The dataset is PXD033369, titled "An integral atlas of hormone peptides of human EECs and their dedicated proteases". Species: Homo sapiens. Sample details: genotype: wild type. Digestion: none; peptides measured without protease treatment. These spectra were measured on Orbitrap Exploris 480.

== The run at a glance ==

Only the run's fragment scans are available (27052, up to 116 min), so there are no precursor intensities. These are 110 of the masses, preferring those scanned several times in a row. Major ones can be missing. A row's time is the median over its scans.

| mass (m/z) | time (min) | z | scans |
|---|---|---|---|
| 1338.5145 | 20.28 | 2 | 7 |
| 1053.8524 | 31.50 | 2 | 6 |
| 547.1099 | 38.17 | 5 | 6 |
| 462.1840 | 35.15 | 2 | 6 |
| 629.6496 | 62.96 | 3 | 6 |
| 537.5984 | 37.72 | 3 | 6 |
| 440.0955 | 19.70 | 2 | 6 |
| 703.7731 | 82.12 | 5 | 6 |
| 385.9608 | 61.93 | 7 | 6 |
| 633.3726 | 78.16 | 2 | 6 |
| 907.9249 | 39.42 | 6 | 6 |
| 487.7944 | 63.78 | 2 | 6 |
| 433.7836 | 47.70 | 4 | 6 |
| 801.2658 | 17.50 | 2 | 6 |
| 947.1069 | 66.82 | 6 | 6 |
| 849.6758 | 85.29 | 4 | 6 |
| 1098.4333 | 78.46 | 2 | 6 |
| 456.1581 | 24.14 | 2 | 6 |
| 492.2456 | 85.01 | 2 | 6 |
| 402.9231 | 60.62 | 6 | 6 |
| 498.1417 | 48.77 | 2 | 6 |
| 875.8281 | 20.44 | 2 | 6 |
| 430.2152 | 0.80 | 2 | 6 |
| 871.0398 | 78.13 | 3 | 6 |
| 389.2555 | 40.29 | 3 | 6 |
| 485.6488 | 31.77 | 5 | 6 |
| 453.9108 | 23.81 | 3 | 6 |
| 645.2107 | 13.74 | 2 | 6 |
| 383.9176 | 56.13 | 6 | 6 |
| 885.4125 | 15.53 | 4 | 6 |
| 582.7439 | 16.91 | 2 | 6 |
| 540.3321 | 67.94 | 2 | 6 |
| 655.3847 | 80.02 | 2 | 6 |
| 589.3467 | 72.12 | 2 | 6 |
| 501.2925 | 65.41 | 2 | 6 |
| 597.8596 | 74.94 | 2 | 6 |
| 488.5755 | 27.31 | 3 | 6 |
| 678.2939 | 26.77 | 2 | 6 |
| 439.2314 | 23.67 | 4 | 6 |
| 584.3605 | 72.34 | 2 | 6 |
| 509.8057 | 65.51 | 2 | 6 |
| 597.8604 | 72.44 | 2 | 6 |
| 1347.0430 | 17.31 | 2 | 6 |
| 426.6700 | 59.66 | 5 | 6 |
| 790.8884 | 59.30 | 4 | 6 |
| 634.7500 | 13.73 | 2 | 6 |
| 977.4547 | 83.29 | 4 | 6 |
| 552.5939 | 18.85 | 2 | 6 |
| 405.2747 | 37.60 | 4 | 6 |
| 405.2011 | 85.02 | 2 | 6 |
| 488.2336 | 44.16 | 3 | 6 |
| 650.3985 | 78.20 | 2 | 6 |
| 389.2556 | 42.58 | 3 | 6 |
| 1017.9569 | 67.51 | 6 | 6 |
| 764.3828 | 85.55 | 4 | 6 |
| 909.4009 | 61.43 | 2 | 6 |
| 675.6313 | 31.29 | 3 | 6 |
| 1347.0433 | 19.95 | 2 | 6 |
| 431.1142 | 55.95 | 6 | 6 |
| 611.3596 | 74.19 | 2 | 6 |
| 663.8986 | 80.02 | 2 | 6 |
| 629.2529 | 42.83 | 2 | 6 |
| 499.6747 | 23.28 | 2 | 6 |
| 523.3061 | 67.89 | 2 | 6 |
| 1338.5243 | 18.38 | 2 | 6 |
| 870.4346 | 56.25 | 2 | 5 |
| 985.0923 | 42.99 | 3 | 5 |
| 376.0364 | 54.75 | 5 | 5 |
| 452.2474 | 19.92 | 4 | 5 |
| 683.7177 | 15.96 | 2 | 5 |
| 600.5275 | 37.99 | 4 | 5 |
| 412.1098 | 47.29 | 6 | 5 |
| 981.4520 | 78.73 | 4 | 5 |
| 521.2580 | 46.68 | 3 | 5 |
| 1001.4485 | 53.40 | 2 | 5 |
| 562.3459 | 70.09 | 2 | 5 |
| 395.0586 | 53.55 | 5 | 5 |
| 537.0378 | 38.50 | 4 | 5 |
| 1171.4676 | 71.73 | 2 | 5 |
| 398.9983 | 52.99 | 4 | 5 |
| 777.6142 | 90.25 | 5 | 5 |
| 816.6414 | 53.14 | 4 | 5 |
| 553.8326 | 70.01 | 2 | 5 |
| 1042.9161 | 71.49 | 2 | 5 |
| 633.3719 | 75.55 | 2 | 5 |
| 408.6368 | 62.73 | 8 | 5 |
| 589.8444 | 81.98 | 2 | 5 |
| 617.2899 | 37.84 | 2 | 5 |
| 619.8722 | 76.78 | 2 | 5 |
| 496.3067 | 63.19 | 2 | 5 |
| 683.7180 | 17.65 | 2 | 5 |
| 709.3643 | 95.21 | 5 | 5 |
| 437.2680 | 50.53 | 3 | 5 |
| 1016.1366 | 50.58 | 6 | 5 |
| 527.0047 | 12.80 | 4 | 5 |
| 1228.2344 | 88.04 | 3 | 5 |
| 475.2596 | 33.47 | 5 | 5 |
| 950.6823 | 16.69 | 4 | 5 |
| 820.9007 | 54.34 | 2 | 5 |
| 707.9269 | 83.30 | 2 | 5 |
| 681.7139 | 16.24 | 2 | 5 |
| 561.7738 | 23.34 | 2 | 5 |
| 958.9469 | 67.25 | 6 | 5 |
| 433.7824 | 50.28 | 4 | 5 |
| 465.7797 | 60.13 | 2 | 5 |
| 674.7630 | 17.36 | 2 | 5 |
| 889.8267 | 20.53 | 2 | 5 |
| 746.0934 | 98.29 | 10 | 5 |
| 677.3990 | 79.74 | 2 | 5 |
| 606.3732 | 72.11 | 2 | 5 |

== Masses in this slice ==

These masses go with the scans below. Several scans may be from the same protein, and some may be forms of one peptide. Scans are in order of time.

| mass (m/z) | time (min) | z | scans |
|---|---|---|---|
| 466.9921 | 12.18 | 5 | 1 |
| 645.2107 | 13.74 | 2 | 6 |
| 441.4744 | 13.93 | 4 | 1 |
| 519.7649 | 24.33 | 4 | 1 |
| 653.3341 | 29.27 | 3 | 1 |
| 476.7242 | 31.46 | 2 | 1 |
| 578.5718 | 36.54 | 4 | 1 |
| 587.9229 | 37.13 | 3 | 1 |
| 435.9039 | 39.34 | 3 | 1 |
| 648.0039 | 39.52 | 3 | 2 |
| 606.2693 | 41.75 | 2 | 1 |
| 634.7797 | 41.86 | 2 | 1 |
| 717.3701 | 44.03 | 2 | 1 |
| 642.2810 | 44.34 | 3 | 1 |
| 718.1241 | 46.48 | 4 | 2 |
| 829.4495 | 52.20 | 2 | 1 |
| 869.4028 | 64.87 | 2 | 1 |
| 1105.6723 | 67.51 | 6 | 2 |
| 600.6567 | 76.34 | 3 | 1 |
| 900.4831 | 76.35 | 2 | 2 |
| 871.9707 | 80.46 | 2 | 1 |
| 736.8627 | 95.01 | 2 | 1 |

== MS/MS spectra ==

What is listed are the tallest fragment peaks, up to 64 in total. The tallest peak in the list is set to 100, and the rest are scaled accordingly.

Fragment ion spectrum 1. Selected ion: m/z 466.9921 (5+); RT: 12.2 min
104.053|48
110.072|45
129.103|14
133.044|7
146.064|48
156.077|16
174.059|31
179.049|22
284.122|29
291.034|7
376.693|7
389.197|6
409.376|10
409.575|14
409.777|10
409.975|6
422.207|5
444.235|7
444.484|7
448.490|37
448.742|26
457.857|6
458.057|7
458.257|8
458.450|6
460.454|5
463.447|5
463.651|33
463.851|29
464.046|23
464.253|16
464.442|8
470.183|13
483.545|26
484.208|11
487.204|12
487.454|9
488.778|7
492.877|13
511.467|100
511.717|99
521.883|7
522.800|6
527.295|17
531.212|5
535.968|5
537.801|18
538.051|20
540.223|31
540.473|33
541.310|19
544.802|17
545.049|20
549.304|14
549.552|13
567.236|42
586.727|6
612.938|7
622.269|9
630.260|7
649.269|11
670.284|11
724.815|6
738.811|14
Ion assignments:
* 179.049 = y1
* 470.183 = y4
* 567.236 = y5
* 284.122 = y5++
* 586.727 = y11++
* 630.260 = y17+++
* 649.269 = y18+++
* 409.376 = y19^5
* 174.059 = b1
* 511.717 = b9++
* 146.064 = a1
* 389.197 = internal-GHPP
* 104.053 = imm(M)
* 110.072 = imm(H)
* 133.044 = imm(C(cam))
* 409.575 = y19^5 M+1
* 409.777 = y19^5 M+2
* 409.975 = y19^5 M+3
Interpretation: [Acetyl]-MDPGPKGHC[Carbamidomethyl]HC[Carbamidomethyl]GGHGHPPGHC[Carbamidomethyl] 90%

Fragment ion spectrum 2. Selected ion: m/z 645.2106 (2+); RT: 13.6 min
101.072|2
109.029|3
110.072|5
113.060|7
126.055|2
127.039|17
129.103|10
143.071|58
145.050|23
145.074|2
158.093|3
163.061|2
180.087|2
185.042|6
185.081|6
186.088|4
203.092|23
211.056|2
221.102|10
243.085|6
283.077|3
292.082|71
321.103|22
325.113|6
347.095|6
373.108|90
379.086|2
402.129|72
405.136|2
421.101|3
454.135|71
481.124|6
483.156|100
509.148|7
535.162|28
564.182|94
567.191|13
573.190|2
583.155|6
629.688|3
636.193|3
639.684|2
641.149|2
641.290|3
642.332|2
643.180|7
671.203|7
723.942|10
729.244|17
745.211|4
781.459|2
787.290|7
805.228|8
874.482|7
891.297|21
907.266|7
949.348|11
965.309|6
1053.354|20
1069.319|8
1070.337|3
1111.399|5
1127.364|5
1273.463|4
Ion assignments: nothing assigned
Interpretation: unassigned

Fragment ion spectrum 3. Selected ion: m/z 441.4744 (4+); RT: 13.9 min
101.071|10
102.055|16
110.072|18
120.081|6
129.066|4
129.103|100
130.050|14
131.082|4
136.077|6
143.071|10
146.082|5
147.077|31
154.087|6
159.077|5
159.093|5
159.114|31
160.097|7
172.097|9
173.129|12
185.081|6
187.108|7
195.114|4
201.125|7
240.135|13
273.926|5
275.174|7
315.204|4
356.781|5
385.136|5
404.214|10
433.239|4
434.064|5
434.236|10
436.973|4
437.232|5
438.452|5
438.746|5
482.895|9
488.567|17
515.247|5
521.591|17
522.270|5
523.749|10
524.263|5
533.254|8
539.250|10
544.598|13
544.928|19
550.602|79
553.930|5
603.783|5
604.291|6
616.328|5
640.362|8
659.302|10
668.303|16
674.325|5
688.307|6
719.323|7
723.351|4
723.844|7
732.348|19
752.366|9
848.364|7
Ion assignments:
* 147.077 = y1
* 275.174 = y2
* 404.214 = y3
* 533.254 = y4
* 604.291 = y5
* 719.323 = y6
* 848.364 = y7
* 603.783 = y10++
* 668.303 = y11++
* 732.348 = y12++
* 488.567 = y12+++
* 521.591 = y13+++
* 550.602 = y14+++
* 201.125 = b2
* 129.066 = y1-H2O
* 130.050 = y1-NH3
* 515.247 = y4-H2O
* 659.302 = y11-H2O++
* 723.351 = y12-H2O++
* 723.844 = y12-NH3++
* 173.129 = a2
* 436.973 = precursor-H2O++++
* 159.114 = internal-SV-CO
* 187.108 = internal-SV
* 315.204 = internal-SVK
* 101.071 = imm(Q)
* 102.055 = imm(E)
Interpretation: LSVKEETKEDAEEKQ 99%

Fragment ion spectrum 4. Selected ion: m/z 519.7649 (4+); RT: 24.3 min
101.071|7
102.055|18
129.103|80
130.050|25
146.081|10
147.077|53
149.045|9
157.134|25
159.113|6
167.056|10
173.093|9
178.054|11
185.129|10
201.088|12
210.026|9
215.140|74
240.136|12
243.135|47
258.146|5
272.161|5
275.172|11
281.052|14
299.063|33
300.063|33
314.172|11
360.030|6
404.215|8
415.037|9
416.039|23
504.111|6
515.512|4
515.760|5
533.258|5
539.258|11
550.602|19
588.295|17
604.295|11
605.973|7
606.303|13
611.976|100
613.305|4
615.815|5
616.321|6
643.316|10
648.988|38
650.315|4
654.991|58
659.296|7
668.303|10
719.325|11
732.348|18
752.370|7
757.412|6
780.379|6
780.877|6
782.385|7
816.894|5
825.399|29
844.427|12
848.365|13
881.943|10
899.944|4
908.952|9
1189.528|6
Compared with scan 3, the neutral mass is about 313.16 Da heavier. The peaks in common include scan 3's y3, y4, y5, y6, y7, y11++, y12++ and y14+++.
Ion assignments:
* 147.077 = y1
* 275.172 = y2
* 404.215 = y3
* 533.258 = y4
* 604.295 = y5
* 719.325 = y6
* 848.365 = y7
* 539.258 = y9++
* 668.303 = y11++
* 732.348 = y12++
* 825.399 = y14++
* 550.602 = y14+++
* 881.943 = y15++
* 588.295 = y15+++
* 611.976 = y16+++
* 654.991 = y17+++
* 243.135 = b2
* 314.172 = b3
* 130.050 = y1-NH3
* 258.146 = y2-NH3
* 1189.528 = y10-NH3
* 659.296 = y11-H2O++
* 908.952 = y16-NH3++
* 215.140 = a2
* 515.512 = precursor-NH3++++
* 157.134 = internal-AL-CO
* 173.093 = internal-EA-CO
* 185.129 = internal-AL
* 201.088 = internal-EA
* 272.161 = internal-ALS
* 101.071 = imm(Q)
* 102.055 = imm(E)
* 515.760 = precursor-NH3++++ M+1
Interpretation: LEALSVKEETKEDAEEKQ 99%

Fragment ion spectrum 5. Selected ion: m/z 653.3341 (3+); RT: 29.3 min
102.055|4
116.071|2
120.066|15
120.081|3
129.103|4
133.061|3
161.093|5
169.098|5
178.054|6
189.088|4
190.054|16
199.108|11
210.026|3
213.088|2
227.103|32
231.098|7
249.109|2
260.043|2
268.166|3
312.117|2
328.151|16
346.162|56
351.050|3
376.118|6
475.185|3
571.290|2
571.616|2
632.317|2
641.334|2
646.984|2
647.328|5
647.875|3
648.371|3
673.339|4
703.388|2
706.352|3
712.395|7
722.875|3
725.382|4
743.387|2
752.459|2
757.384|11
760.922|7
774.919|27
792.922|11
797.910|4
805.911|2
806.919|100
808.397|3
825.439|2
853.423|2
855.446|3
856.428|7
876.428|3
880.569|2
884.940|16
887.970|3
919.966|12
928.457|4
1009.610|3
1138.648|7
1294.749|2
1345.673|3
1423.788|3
Ion assignments:
* 120.066 = y1
* 249.109 = y2
* 346.162 = y3
* 712.395 = y7
* 190.054 = b1
* 376.118 = b3
* 475.185 = b4
* 1345.673 = b11
* 673.339 = b11++
* 757.384 = b13++
* 806.919 = b14++
* 855.446 = b15++
* 919.966 = b16++
* 102.055 = y1-H2O
* 231.098 = y2-H2O
* 328.151 = y3-H2O
* 312.117 = b3-CH4SO
* 797.910 = b14-H2O++
* 647.328 = precursor-H2O+++
* 169.098 = internal-PA
* 199.108 = internal-PE-CO
* 227.103 = internal-PE
* 268.166 = internal-VPA
Interpretation: [Acetyl]-M[Oxidation]EGVEEKKKEVPAVPET 99%

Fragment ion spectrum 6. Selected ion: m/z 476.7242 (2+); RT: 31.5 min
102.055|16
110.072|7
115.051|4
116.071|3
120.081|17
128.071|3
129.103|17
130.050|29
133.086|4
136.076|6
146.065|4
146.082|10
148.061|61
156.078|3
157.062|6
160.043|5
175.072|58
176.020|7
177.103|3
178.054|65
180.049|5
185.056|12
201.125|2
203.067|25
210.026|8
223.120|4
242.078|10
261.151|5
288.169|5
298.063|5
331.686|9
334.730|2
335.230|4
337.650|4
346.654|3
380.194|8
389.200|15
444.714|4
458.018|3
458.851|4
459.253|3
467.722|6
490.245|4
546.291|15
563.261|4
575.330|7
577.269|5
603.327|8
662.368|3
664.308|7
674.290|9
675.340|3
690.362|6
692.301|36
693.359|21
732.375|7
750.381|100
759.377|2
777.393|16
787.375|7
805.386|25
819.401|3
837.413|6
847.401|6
Ion assignments:
* 148.061 = y1
* 546.291 = y4
* 693.359 = y5
* 750.381 = y6
* 837.413 = y7
* 203.067 = b2
* 563.261 = b5
* 692.301 = b6
* 346.654 = b6++
* 805.386 = b7
* 130.050 = y1-H2O
* 732.375 = y6-H2O
* 819.401 = y7-H2O
* 185.056 = b2-H2O
* 242.078 = b3-H2O
* 674.290 = b6-H2O
* 337.650 = b6-H2O++
* 787.375 = b7-H2O
* 175.072 = a2
* 664.308 = a6
* 777.393 = a7
* 467.722 = precursor-H2O++
* 490.245 = internal-GFRE
* 102.055 = imm(E)
* 120.081 = imm(F)
Interpretation: DSGFREIE 99%

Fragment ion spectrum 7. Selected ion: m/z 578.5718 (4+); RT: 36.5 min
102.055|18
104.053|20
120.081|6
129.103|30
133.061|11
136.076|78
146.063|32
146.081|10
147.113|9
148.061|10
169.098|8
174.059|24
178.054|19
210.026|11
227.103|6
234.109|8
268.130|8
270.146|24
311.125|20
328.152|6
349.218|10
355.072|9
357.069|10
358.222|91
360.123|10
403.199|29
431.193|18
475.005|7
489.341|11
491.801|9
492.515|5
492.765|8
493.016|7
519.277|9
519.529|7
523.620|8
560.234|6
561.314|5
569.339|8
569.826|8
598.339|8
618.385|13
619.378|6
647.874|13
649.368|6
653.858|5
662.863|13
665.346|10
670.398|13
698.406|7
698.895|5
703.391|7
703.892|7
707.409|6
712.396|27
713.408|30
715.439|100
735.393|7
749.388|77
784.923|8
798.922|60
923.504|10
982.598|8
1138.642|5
Ion assignments:
* 147.113 = y1
* 489.341 = y4
* 618.385 = y5
* 715.439 = y6
* 358.222 = y6++
* 982.598 = y9
* 491.801 = y9++
* 670.398 = y18+++
* 713.408 = y19+++
* 174.059 = b1
* 360.123 = b3
* 665.346 = b11++
* 749.388 = b13++
* 798.922 = b14++
* 129.103 = y1-H2O
* 698.406 = y6-NH3
* 349.218 = y6-H2O++
* 146.063 = a1
* 169.098 = internal-PA
* 227.103 = internal-PE
* 328.152 = internal-PET
* 102.055 = imm(E)
* 104.053 = imm(M)
Interpretation: [Acetyl]-MEGVEEKKKEVPAVPETLKK 90%

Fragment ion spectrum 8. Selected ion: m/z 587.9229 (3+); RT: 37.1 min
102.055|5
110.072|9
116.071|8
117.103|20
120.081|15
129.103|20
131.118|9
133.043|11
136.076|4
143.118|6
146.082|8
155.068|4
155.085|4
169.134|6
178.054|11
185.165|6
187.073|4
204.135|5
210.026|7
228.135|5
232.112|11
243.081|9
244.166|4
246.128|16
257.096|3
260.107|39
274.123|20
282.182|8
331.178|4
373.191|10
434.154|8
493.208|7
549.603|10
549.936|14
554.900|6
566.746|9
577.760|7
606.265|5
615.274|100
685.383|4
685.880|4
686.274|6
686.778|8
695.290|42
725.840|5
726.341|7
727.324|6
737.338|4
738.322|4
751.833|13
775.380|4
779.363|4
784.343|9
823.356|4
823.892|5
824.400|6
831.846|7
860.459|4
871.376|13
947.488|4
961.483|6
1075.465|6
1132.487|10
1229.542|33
Ion assignments:
* 204.135 = y2
* 493.208 = y4
* 727.324 = y6
* 784.343 = y7
* 871.376 = y8
* 1075.465 = y10
* 566.746 = y11++
* 1229.542 = y12
* 615.274 = y12++
* 695.290 = y13++
* 751.833 = y14++
* 831.846 = y15++
* 554.900 = y15+++
* 260.107 = b2
* 373.191 = b3
* 1132.487 = b11
* 606.265 = y12-H2O++
* 686.778 = y13-NH3++
* 232.112 = a2
* 246.128 = internal-C[Carbamidomethyl]L-CO
* 274.123 = internal-C[Carbamidomethyl]L
* 434.154 = internal-C[Carbamidomethyl]LC[Carbamidomethyl]
* 102.055 = imm(E)
* 110.072 = imm(H)
* 120.081 = imm(F)
* 133.043 = imm(C(cam))
Interpretation: VC[Carbamidomethyl]LC[Carbamidomethyl]PGGFSGPHC[Carbamidomethyl]EKG 99%

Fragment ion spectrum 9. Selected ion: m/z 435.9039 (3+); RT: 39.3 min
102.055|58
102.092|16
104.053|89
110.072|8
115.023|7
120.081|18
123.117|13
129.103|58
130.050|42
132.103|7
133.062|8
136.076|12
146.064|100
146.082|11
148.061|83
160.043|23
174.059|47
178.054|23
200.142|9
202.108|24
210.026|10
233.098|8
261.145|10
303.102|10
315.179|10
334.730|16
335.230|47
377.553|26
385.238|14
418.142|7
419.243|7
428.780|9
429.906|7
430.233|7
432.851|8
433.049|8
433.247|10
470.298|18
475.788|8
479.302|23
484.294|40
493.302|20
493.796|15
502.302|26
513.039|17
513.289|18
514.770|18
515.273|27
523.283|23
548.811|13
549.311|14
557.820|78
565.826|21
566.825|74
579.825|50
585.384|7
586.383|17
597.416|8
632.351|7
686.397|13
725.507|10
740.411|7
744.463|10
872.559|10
Ion assignments:
* 148.061 = y1
* 261.145 = y2
* 744.463 = y6
* 872.559 = y7
* 502.302 = y8++
* 566.825 = y9++
* 174.059 = b1
* 303.102 = b2
* 523.283 = b8++
* 579.825 = b9++
* 130.050 = y1-H2O
* 493.302 = y8-H2O++
* 557.820 = y9-H2O++
* 514.770 = b8-NH3++
* 146.064 = a1
* 102.055 = imm(E)
* 104.053 = imm(M)
Interpretation: [Acetyl]-MEMKKKINLE 99%

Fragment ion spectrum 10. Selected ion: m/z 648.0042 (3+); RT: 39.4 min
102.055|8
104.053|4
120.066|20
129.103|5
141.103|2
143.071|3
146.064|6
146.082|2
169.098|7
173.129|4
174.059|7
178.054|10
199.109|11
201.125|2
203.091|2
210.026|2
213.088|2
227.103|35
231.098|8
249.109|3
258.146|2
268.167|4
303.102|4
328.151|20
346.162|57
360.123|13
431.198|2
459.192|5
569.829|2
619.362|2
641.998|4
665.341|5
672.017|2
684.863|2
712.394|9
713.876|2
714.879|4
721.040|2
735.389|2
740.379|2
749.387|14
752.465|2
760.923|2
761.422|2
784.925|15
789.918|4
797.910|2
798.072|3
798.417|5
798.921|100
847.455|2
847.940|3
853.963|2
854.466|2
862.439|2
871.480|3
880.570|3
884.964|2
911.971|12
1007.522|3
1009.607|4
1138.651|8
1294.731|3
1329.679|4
Relative to scan 5, the neutral mass is about 15.99 Da lighter. The peaks in common include that scan's y1, y2, y3 and y7. Shifted by that mass, divided by the ion's charge: that scan's b1 to 174.059, b3 to 360.123, b4 to 459.192, b11 to 1329.679, b11++ to 665.341.
Ion assignments:
* 120.066 = y1
* 249.109 = y2
* 346.162 = y3
* 712.394 = y7
* 174.059 = b1
* 303.102 = b2
* 360.123 = b3
* 459.192 = b4
* 1329.679 = b11
* 665.341 = b11++
* 749.387 = b13++
* 798.921 = b14++
* 847.455 = b15++
* 911.971 = b16++
* 102.055 = y1-H2O
* 231.098 = y2-H2O
* 328.151 = y3-H2O
* 740.379 = b13-H2O++
* 789.918 = b14-H2O++
* 146.064 = a1
* 431.198 = a4
* 641.998 = precursor-H2O+++
* 141.103 = internal-PA-CO
* 169.098 = internal-PA
* 199.109 = internal-PE-CO
* 227.103 = internal-PE
* 258.146 = internal-EK
* 268.167 = internal-VPA
* 104.053 = imm(M)
Interpretation: [Acetyl]-MEGVEEKKKEVPAVPET 99%

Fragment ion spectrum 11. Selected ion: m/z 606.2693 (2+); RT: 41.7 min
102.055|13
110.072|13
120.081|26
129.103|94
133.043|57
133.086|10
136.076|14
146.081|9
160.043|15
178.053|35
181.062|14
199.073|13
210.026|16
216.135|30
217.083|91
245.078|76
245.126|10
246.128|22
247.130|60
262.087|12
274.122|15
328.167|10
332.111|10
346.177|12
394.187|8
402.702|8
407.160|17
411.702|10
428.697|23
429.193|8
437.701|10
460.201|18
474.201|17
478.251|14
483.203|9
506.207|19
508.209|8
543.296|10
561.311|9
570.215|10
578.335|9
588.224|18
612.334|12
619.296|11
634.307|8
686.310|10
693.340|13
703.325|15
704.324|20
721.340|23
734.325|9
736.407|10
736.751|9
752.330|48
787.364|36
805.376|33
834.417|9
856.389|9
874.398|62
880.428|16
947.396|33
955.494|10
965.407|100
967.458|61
Ion assignments:
* 247.130 = y2
* 407.160 = y3
* 508.209 = y4
* 752.330 = y6
* 880.428 = y7
* 967.458 = y8
* 245.078 = b2
* 332.111 = b3
* 460.201 = b4
* 704.324 = b6
* 805.376 = b7
* 965.407 = b8
* 483.203 = b8++
* 734.325 = y6-H2O
* 686.310 = b6-H2O
* 787.364 = b7-H2O
* 394.187 = b7-H2O++
* 947.396 = b8-H2O
* 474.201 = b8-H2O++
* 217.083 = a2
* 216.135 = internal-SK
* 246.128 = internal-C[Carbamidomethyl]L-CO
* 262.087 = internal-TC[Carbamidomethyl]
* 274.122 = internal-C[Carbamidomethyl]L
* 328.167 = internal-PFT-H2O
* 346.177 = internal-PFT
* 506.207 = internal-PFTC[Carbamidomethyl]
* 619.296 = internal-PFTC[Carbamidomethyl]L
* 102.055 = imm(E)
* 120.081 = imm(F)
* 133.043 = imm(C(cam))
Interpretation: DESKPFTC[Carbamidomethyl]LD 99%

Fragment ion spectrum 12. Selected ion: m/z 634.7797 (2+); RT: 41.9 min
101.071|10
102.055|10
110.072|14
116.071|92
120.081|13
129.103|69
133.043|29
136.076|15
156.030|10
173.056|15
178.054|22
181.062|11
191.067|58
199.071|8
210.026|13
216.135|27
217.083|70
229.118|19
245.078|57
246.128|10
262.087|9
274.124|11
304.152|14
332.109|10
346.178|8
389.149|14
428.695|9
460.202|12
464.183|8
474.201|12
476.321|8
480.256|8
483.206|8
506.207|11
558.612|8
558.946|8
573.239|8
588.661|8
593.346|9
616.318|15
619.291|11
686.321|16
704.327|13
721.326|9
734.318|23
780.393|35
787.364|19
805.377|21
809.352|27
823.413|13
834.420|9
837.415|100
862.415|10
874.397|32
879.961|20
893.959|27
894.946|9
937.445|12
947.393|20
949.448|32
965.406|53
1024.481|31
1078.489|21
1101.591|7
Against scan 11, this peptide measures about 57.02 Da heavier. The peaks in common include that scan's b2, b3, b4, b6, b7, b8 and b8++. Moved by the same mass: scan 11's y2 to 304.152 (y3 here), y3 to 464.183 (y4 here), y6 to 809.352 (y7 here), y7 to 937.445 (y8 here), y8 to 1024.481 (y9 here).
Ion assignments:
* 191.067 = y2
* 304.152 = y3
* 464.183 = y4
* 809.352 = y7
* 937.445 = y8
* 1024.481 = y9
* 245.078 = b2
* 332.109 = b3
* 460.202 = b4
* 704.327 = b6
* 805.377 = b7
* 965.406 = b8
* 483.206 = b8++
* 1078.489 = b9
* 173.056 = y2-H2O
* 686.321 = b6-H2O
* 787.364 = b7-H2O
* 947.393 = b8-H2O
* 474.201 = b8-H2O++
* 217.083 = a2
* 346.178 = internal-PFT
* 389.149 = internal-C[Carbamidomethyl]LD
* 506.207 = internal-PFTC[Carbamidomethyl]
* 619.291 = internal-PFTC[Carbamidomethyl]L
* 734.318 = internal-PFTC[Carbamidomethyl]LD
* 102.055 = imm(E)
* 120.081 = imm(F)
* 133.043 = imm(C(cam))
Interpretation: DESKPFTC[Carbamidomethyl]LDG 99%

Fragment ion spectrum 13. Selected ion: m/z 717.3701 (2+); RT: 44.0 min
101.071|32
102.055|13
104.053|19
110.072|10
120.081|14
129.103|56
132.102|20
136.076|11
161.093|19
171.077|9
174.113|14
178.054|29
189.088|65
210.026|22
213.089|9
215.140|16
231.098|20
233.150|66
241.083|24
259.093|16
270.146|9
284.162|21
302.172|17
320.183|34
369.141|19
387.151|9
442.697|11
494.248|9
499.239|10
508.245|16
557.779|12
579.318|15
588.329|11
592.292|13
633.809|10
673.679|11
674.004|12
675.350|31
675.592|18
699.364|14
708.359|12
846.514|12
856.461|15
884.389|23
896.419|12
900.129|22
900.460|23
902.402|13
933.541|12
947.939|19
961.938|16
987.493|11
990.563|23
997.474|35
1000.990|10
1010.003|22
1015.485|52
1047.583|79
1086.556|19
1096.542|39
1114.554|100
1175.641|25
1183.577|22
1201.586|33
Ion assignments:
* 132.102 = y1
* 233.150 = y2
* 320.183 = y3
* 846.514 = y8
* 933.541 = y9
* 990.563 = y10
* 1047.583 = y11
* 1175.641 = y12
* 588.329 = y12++
* 259.093 = b2
* 387.151 = b3
* 902.402 = b9
* 1015.485 = b10
* 508.245 = b10++
* 1114.554 = b11
* 557.779 = b11++
* 1201.586 = b12
* 215.140 = y2-H2O
* 302.172 = y3-H2O
* 579.318 = y12-H2O++
* 241.083 = b2-H2O
* 369.141 = b3-H2O
* 884.389 = b9-H2O
* 442.697 = b9-H2O++
* 997.474 = b10-H2O
* 499.239 = b10-H2O++
* 1096.542 = b11-H2O
* 1183.577 = b12-H2O
* 592.292 = b12-H2O++
* 102.055 = a1
* 231.098 = a2
* 987.493 = a10
* 1086.556 = a11
* 708.359 = precursor-H2O++
* 161.093 = internal-ST-CO
* 171.077 = internal-ST-H2O
* 189.088 = internal-ST
* 101.071 = imm(Q)
Interpretation: EEQGGSSRALVSTL 99%

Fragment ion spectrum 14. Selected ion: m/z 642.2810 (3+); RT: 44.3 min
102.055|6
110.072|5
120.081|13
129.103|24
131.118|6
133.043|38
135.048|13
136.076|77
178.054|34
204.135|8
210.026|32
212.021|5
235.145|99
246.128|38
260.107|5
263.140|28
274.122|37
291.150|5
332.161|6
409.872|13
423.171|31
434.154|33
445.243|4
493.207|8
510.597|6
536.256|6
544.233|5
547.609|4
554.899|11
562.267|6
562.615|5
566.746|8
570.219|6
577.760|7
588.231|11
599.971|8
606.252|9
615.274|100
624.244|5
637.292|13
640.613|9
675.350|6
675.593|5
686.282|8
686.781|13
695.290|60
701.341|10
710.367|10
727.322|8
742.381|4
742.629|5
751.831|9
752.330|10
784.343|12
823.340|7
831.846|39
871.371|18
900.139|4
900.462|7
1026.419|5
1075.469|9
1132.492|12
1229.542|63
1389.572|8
Relative to scan 8, this peptide measures about 163.07 Da heavier. Shared peaks include that scan's y10, y11++, y12, y12++, y13++, y14++, y15++ and y15+++. Moved by the same mass: scan 8's b2 to 423.171 (b3 here), b3 to 536.256 (b4 here).
Ion assignments:
* 204.135 = y2
* 493.207 = y4
* 727.322 = y6
* 784.343 = y7
* 871.371 = y8
* 1075.469 = y10
* 1132.492 = y11
* 566.746 = y11++
* 1229.542 = y12
* 615.274 = y12++
* 1389.572 = y13
* 695.290 = y13++
* 751.831 = y14++
* 831.846 = y15++
* 554.899 = y15+++
* 263.140 = b2
* 423.171 = b3
* 536.256 = b4
* 686.282 = y13-H2O++
* 686.781 = y13-NH3++
* 823.340 = y15-NH3++
* 235.145 = a2
* 246.128 = internal-C[Carbamidomethyl]L-CO
* 260.107 = internal-VC[Carbamidomethyl]
* 274.122 = internal-C[Carbamidomethyl]L
* 434.154 = internal-C[Carbamidomethyl]LC[Carbamidomethyl]
* 102.055 = imm(E)
* 110.072 = imm(H)
* 120.081 = imm(F)
* 133.043 = imm(C(cam))
* 136.076 = imm(Y)
* 752.330 = y14++ M+1
Interpretation: YVC[Carbamidomethyl]LC[Carbamidomethyl]PGGFSGPHC[Carbamidomethyl]EKG 99%

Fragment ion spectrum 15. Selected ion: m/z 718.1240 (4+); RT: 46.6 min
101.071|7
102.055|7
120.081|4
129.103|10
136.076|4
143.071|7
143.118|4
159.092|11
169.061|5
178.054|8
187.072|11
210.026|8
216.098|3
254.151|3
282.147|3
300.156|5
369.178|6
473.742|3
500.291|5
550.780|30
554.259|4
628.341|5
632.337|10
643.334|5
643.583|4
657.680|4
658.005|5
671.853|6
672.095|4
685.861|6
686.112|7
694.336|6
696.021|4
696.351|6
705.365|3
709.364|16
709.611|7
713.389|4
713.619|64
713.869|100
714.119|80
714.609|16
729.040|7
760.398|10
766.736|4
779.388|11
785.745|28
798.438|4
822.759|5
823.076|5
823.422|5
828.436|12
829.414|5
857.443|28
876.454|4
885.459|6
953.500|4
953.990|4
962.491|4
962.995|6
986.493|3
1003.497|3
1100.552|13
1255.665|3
Ion assignments:
* 760.398 = y6
* 473.742 = y7++
* 828.436 = y13++
* 885.459 = y14++
* 216.098 = b2
* 857.443 = b8
* 962.491 = b17++
* 876.454 = y14-H2O++
* 953.500 = b17-H2O++
* 953.990 = b17-NH3++
* 101.071 = a1
* 713.619 = precursor-H2O++++
* 713.869 = precursor-NH3++++
* 102.055 = imm(E)
* 136.076 = imm(Y)
* 159.092 = imm(W)
* 714.119 = precursor-NH3++++ M+1
* 962.995 = b17++ M+1
Interpretation: QSVERASVSRNVVTHLC[Carbamidomethyl]WVPREPY 55%

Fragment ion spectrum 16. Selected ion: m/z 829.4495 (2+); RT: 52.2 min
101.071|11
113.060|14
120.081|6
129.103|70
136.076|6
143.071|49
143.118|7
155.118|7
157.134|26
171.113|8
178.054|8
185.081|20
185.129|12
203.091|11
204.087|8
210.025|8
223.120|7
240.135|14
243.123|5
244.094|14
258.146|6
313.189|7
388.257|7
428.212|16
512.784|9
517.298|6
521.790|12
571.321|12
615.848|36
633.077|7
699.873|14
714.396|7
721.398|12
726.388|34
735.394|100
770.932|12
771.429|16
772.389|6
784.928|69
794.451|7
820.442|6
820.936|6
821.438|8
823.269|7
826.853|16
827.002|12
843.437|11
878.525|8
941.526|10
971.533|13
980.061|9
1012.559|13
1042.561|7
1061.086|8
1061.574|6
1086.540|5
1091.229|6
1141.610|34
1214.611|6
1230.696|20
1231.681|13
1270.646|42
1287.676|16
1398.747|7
Ion assignments:
* 388.257 = y4
* 517.298 = y5
* 1230.696 = y11
* 615.848 = y11++
* 185.129 = b2
* 313.189 = b3
* 428.212 = b4
* 794.451 = b7
* 941.526 = b8
* 1012.559 = b9
* 1141.610 = b10
* 1270.646 = b11
* 1398.747 = b12
* 699.873 = b12++
* 735.394 = b13++
* 784.928 = b14++
* 171.113 = y2-H2O
* 726.388 = b13-H2O++
* 157.134 = a2
* 820.442 = precursor-H2O++
* 820.936 = precursor-NH3++
* 240.135 = internal-EK-H2O
* 244.094 = internal-QD
* 258.146 = internal-EK
* 714.396 = internal-PRLFAE
* 101.071 = imm(Q)
* 120.081 = imm(F)
* 821.438 = precursor-NH3++ M+1
Interpretation: AIQDPRLFAEEKAVA 99%

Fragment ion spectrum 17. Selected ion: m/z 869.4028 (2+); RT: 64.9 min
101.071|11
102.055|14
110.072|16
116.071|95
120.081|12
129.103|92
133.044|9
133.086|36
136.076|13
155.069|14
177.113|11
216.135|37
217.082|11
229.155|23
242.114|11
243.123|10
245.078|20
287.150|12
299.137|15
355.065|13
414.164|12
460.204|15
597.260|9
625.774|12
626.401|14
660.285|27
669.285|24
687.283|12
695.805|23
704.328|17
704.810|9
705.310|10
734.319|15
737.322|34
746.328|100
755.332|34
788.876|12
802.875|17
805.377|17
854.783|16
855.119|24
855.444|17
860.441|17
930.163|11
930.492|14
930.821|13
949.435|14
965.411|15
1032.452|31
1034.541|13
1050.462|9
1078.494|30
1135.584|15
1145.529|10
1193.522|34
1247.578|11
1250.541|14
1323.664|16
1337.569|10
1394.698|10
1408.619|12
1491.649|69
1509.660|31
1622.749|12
Compared with scan 12, this peptide measures about 469.25 Da heavier. Shared peaks include that scan's b2, b4, b6, b7, b8 and b9.
Ion assignments:
* 116.071 = y1
* 229.155 = y2
* 245.078 = b2
* 460.204 = b4
* 704.328 = b6
* 805.377 = b7
* 965.411 = b8
* 1078.494 = b9
* 1193.522 = b10
* 597.260 = b10++
* 1250.541 = b11
* 625.774 = b11++
* 1337.569 = b12
* 669.285 = b12++
* 1408.619 = b13
* 704.810 = b13++
* 1509.660 = b14
* 755.332 = b14++
* 1622.749 = b15
* 660.285 = b12-H2O++
* 695.805 = b13-H2O++
* 1491.649 = b14-H2O
* 746.328 = b14-H2O++
* 802.875 = b15-H2O++
* 217.082 = a2
* 216.135 = internal-SK
* 734.319 = internal-PFTC[Carbamidomethyl]LD
* 102.055 = imm(E)
* 120.081 = imm(F)
* 133.044 = imm(C(cam))
* 705.310 = b13++ M+1
Interpretation: DESKPFTC[Carbamidomethyl]LDGSATIP 90%

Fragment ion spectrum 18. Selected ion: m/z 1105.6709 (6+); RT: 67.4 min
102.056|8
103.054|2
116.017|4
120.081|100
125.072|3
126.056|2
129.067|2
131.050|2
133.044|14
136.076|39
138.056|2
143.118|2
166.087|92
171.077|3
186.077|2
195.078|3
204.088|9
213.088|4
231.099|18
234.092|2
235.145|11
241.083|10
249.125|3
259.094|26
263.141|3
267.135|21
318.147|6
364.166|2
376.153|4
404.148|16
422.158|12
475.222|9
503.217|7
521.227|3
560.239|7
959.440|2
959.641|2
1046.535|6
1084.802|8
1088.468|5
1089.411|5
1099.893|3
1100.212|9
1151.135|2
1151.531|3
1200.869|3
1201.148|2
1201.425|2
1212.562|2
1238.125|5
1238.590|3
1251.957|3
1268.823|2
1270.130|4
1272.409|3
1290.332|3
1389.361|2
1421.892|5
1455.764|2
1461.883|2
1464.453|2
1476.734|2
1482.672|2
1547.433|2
Ion assignments: nothing assigned
Interpretation: no confident match

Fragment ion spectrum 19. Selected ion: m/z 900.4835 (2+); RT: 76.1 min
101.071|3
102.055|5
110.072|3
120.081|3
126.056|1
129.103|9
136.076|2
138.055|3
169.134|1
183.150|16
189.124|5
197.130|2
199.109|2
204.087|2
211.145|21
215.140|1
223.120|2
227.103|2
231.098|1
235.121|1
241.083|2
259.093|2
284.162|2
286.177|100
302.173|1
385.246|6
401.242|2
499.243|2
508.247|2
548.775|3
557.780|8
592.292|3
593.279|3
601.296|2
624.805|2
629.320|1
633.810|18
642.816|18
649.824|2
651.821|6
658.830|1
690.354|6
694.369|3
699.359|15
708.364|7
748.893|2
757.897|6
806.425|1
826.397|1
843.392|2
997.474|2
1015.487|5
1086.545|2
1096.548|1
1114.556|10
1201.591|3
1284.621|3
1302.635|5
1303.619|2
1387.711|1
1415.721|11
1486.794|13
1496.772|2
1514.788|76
Compared with scan 13, the neutral mass is about 366.23 Da heavier. Recurring here: that scan's b2, b10, b10++, b11, b11++ and b12.
Ion assignments:
* 189.124 = y2
* 286.177 = y3
* 385.246 = y4
* 259.093 = b2
* 1015.487 = b10
* 508.247 = b10++
* 1114.556 = b11
* 557.780 = b11++
* 1201.591 = b12
* 601.296 = b12++
* 1302.635 = b13
* 651.821 = b13++
* 1415.721 = b14
* 708.364 = b14++
* 1514.788 = b15
* 757.897 = b15++
* 806.425 = b16++
* 241.083 = b2-H2O
* 997.474 = b10-H2O
* 499.243 = b10-H2O++
* 1096.548 = b11-H2O
* 548.775 = b11-H2O++
* 592.292 = b12-H2O++
* 1284.621 = b13-H2O
* 642.816 = b13-H2O++
* 699.359 = b14-H2O++
* 1496.772 = b15-H2O
* 748.893 = b15-H2O++
* 102.055 = a1
* 231.098 = a2
* 1486.794 = a15
* 169.134 = internal-VP-CO
* 183.150 = internal-PL-CO
* 197.130 = internal-VP
* 211.145 = internal-PL
* 215.140 = internal-TL
* 284.162 = internal-STL-H2O
* 302.173 = internal-STL
* 401.242 = internal-LVST
* 101.071 = imm(Q)
Interpretation: EEQGGSSRALVSTLVPLG 90%

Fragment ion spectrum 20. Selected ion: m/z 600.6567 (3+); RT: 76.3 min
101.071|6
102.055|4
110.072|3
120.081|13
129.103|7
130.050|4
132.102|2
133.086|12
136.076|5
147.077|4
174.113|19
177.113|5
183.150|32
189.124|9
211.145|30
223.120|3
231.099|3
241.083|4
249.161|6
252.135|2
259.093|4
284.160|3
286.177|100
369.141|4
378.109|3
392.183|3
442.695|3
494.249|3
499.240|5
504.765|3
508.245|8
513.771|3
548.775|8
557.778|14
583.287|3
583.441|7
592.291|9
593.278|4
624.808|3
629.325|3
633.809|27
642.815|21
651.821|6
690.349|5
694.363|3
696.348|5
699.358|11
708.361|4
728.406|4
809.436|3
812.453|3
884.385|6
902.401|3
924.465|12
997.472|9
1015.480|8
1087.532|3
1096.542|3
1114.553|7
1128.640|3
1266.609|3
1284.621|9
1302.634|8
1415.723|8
The same neutral mass as scan 19, at another charge and at about the same time. Shared peaks include scan 19's b11, b11++, b13, b13++, b14, b14++, y2 and y3.
Ion assignments:
* 189.124 = y2
* 286.177 = y3
* 259.093 = b2
* 902.401 = b9
* 1015.480 = b10
* 508.245 = b10++
* 1114.553 = b11
* 557.778 = b11++
* 1302.634 = b13
* 651.821 = b13++
* 1415.723 = b14
* 708.361 = b14++
* 241.083 = b2-H2O
* 369.141 = b3-H2O
* 884.385 = b9-H2O
* 442.695 = b9-H2O++
* 997.472 = b10-H2O
* 499.240 = b10-H2O++
* 1096.542 = b11-H2O
* 548.775 = b11-H2O++
* 592.291 = b12-H2O++
* 1284.621 = b13-H2O
* 642.815 = b13-H2O++
* 699.358 = b14-H2O++
* 102.055 = a1
* 231.099 = a2
* 183.150 = internal-PL-CO
* 211.145 = internal-PL
* 101.071 = imm(Q)
Interpretation: EEQGGSSRALVSTLVPLG 90%

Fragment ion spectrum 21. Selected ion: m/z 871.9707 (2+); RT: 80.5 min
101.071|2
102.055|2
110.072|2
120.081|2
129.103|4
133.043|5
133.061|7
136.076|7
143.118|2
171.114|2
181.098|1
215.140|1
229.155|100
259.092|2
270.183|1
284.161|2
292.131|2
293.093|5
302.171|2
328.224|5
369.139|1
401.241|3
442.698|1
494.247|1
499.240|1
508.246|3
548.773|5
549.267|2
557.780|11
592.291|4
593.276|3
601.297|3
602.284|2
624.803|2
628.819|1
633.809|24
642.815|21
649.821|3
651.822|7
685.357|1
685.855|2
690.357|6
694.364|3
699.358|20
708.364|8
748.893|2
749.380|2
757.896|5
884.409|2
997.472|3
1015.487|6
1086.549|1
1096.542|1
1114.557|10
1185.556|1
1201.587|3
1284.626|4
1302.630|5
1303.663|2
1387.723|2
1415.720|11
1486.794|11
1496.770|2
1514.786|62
Relative to scan 20, the neutral mass is about 57.02 Da lighter. Recurring here: scan 20's b10, b10++, b11, b11++, b13, b13++, b14 and b14++. Shifted by that mass: scan 20's y3 to 229.155 (y2 here).
Ion assignments:
* 229.155 = y2
* 328.224 = y3
* 259.092 = b2
* 1015.487 = b10
* 508.246 = b10++
* 1114.557 = b11
* 557.780 = b11++
* 1201.587 = b12
* 601.297 = b12++
* 1302.630 = b13
* 651.822 = b13++
* 1415.720 = b14
* 708.364 = b14++
* 1514.786 = b15
* 757.896 = b15++
* 369.139 = b3-H2O
* 442.698 = b9-H2O++
* 997.472 = b10-H2O
* 499.240 = b10-H2O++
* 1096.542 = b11-H2O
* 548.773 = b11-H2O++
* 549.267 = b11-NH3++
* 592.291 = b12-H2O++
* 1284.626 = b13-H2O
* 642.815 = b13-H2O++
* 699.358 = b14-H2O++
* 1496.770 = b15-H2O
* 748.893 = b15-H2O++
* 749.380 = b15-NH3++
* 102.055 = a1
* 1387.723 = a14
* 1486.794 = a15
* 215.140 = internal-TL
* 284.161 = internal-STL-H2O
* 302.171 = internal-STL
* 401.241 = internal-LVST
* 101.071 = imm(Q)
Interpretation: EEQGGSSRALVSTLVPL 90%

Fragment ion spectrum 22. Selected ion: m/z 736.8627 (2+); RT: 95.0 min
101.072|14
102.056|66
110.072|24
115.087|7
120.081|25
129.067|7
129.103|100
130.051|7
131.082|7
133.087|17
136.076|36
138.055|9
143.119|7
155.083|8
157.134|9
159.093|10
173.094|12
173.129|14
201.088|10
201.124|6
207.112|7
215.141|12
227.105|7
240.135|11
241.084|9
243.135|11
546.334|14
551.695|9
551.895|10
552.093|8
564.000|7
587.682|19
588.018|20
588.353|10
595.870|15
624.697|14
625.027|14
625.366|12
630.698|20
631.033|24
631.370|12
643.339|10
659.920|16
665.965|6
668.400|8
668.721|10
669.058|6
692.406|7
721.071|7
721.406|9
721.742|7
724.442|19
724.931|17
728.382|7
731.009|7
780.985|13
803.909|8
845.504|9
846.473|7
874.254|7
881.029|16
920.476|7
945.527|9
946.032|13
Ion assignments: nothing assigned
Interpretation: unassigned

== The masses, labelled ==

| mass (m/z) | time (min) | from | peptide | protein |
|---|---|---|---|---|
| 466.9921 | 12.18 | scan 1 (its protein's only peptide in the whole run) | [Acetyl]-MDPGPKGHC[Carbamidomethyl]HC[Carbamidomethyl]GGHGHPPGHC[Carbamidomethyl] | PHGR1 (rests on one peptide) |
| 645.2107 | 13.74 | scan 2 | unknown | - |
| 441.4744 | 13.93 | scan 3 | LSVKEETKEDAEEKQ | RANBP1 |
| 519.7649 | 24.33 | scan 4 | LEALSVKEETKEDAEEKQ | RANBP1 |
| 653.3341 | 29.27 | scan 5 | [Acetyl]-M[Oxidation]EGVEEKKKEVPAVPET | RPL7 |
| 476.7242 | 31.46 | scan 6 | DSGFREIE | PIGR |
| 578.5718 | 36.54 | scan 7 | [Acetyl]-MEGVEEKKKEVPAVPETLKK | RPL7 |
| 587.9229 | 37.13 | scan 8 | VC[Carbamidomethyl]LC[Carbamidomethyl]PGGFSGPHC[Carbamidomethyl]EKG | AGRN |
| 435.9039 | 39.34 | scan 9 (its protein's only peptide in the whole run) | [Acetyl]-MEMKKKINLE | ANP32E (rests on one peptide) |
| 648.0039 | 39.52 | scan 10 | [Acetyl]-MEGVEEKKKEVPAVPET | RPL7 |
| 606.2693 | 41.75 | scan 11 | DESKPFTC[Carbamidomethyl]LD | PRKCSH |
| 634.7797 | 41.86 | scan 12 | DESKPFTC[Carbamidomethyl]LDG | PRKCSH |
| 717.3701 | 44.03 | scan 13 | EEQGGSSRALVSTL | PIGR |
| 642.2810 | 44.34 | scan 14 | YVC[Carbamidomethyl]LC[Carbamidomethyl]PGGFSGPHC[Carbamidomethyl]EKG | AGRN |
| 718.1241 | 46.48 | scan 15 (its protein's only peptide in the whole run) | QSVERASVSRNVVTHLC[Carbamidomethyl]WVPREPY (uncertain) | WDR31, if the peptide is right (rests on one peptide) |
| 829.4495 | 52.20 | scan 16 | AIQDPRLFAEEKAVA | PIGR |
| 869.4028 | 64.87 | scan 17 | DESKPFTC[Carbamidomethyl]LDGSATIP | PRKCSH |
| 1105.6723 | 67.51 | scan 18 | unknown | - |
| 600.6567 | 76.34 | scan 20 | EEQGGSSRALVSTLVPLG | PIGR |
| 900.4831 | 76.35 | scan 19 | EEQGGSSRALVSTLVPLG | PIGR |
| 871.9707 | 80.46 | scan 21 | EEQGGSSRALVSTLVPL | PIGR |
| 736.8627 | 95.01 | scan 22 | unknown | - |

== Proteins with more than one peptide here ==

- Scans 3 and 4: 2 peptides of Ran-specific GTPase-activating protein (RANBP1, P43487). These scans cover residues 184-201 of its 201 residues.
- Scans 5, 7 and 10: 2 peptides of Large ribosomal subunit protein uL30 (RPL7, P18124). These scans cover residues 1-20 of its 248 residues.
- Scans 6, 13, 16, 19, 20 and 21: 5 peptides of Polymeric immunoglobulin receptor (PIGR, P01833). These scans cover residues 588-595, 598-612 and 631-648 of its 764 residues.
- Scans 8 and 14: 2 peptides of Agrin (AGRN, O00468). These scans cover residues 1843-1859 of its 2068 residues.
- Scans 11, 12 and 17: 3 peptides of Glucosidase 2 subunit beta (PRKCSH, P14314). These scans cover residues 32-47 of its 528 residues.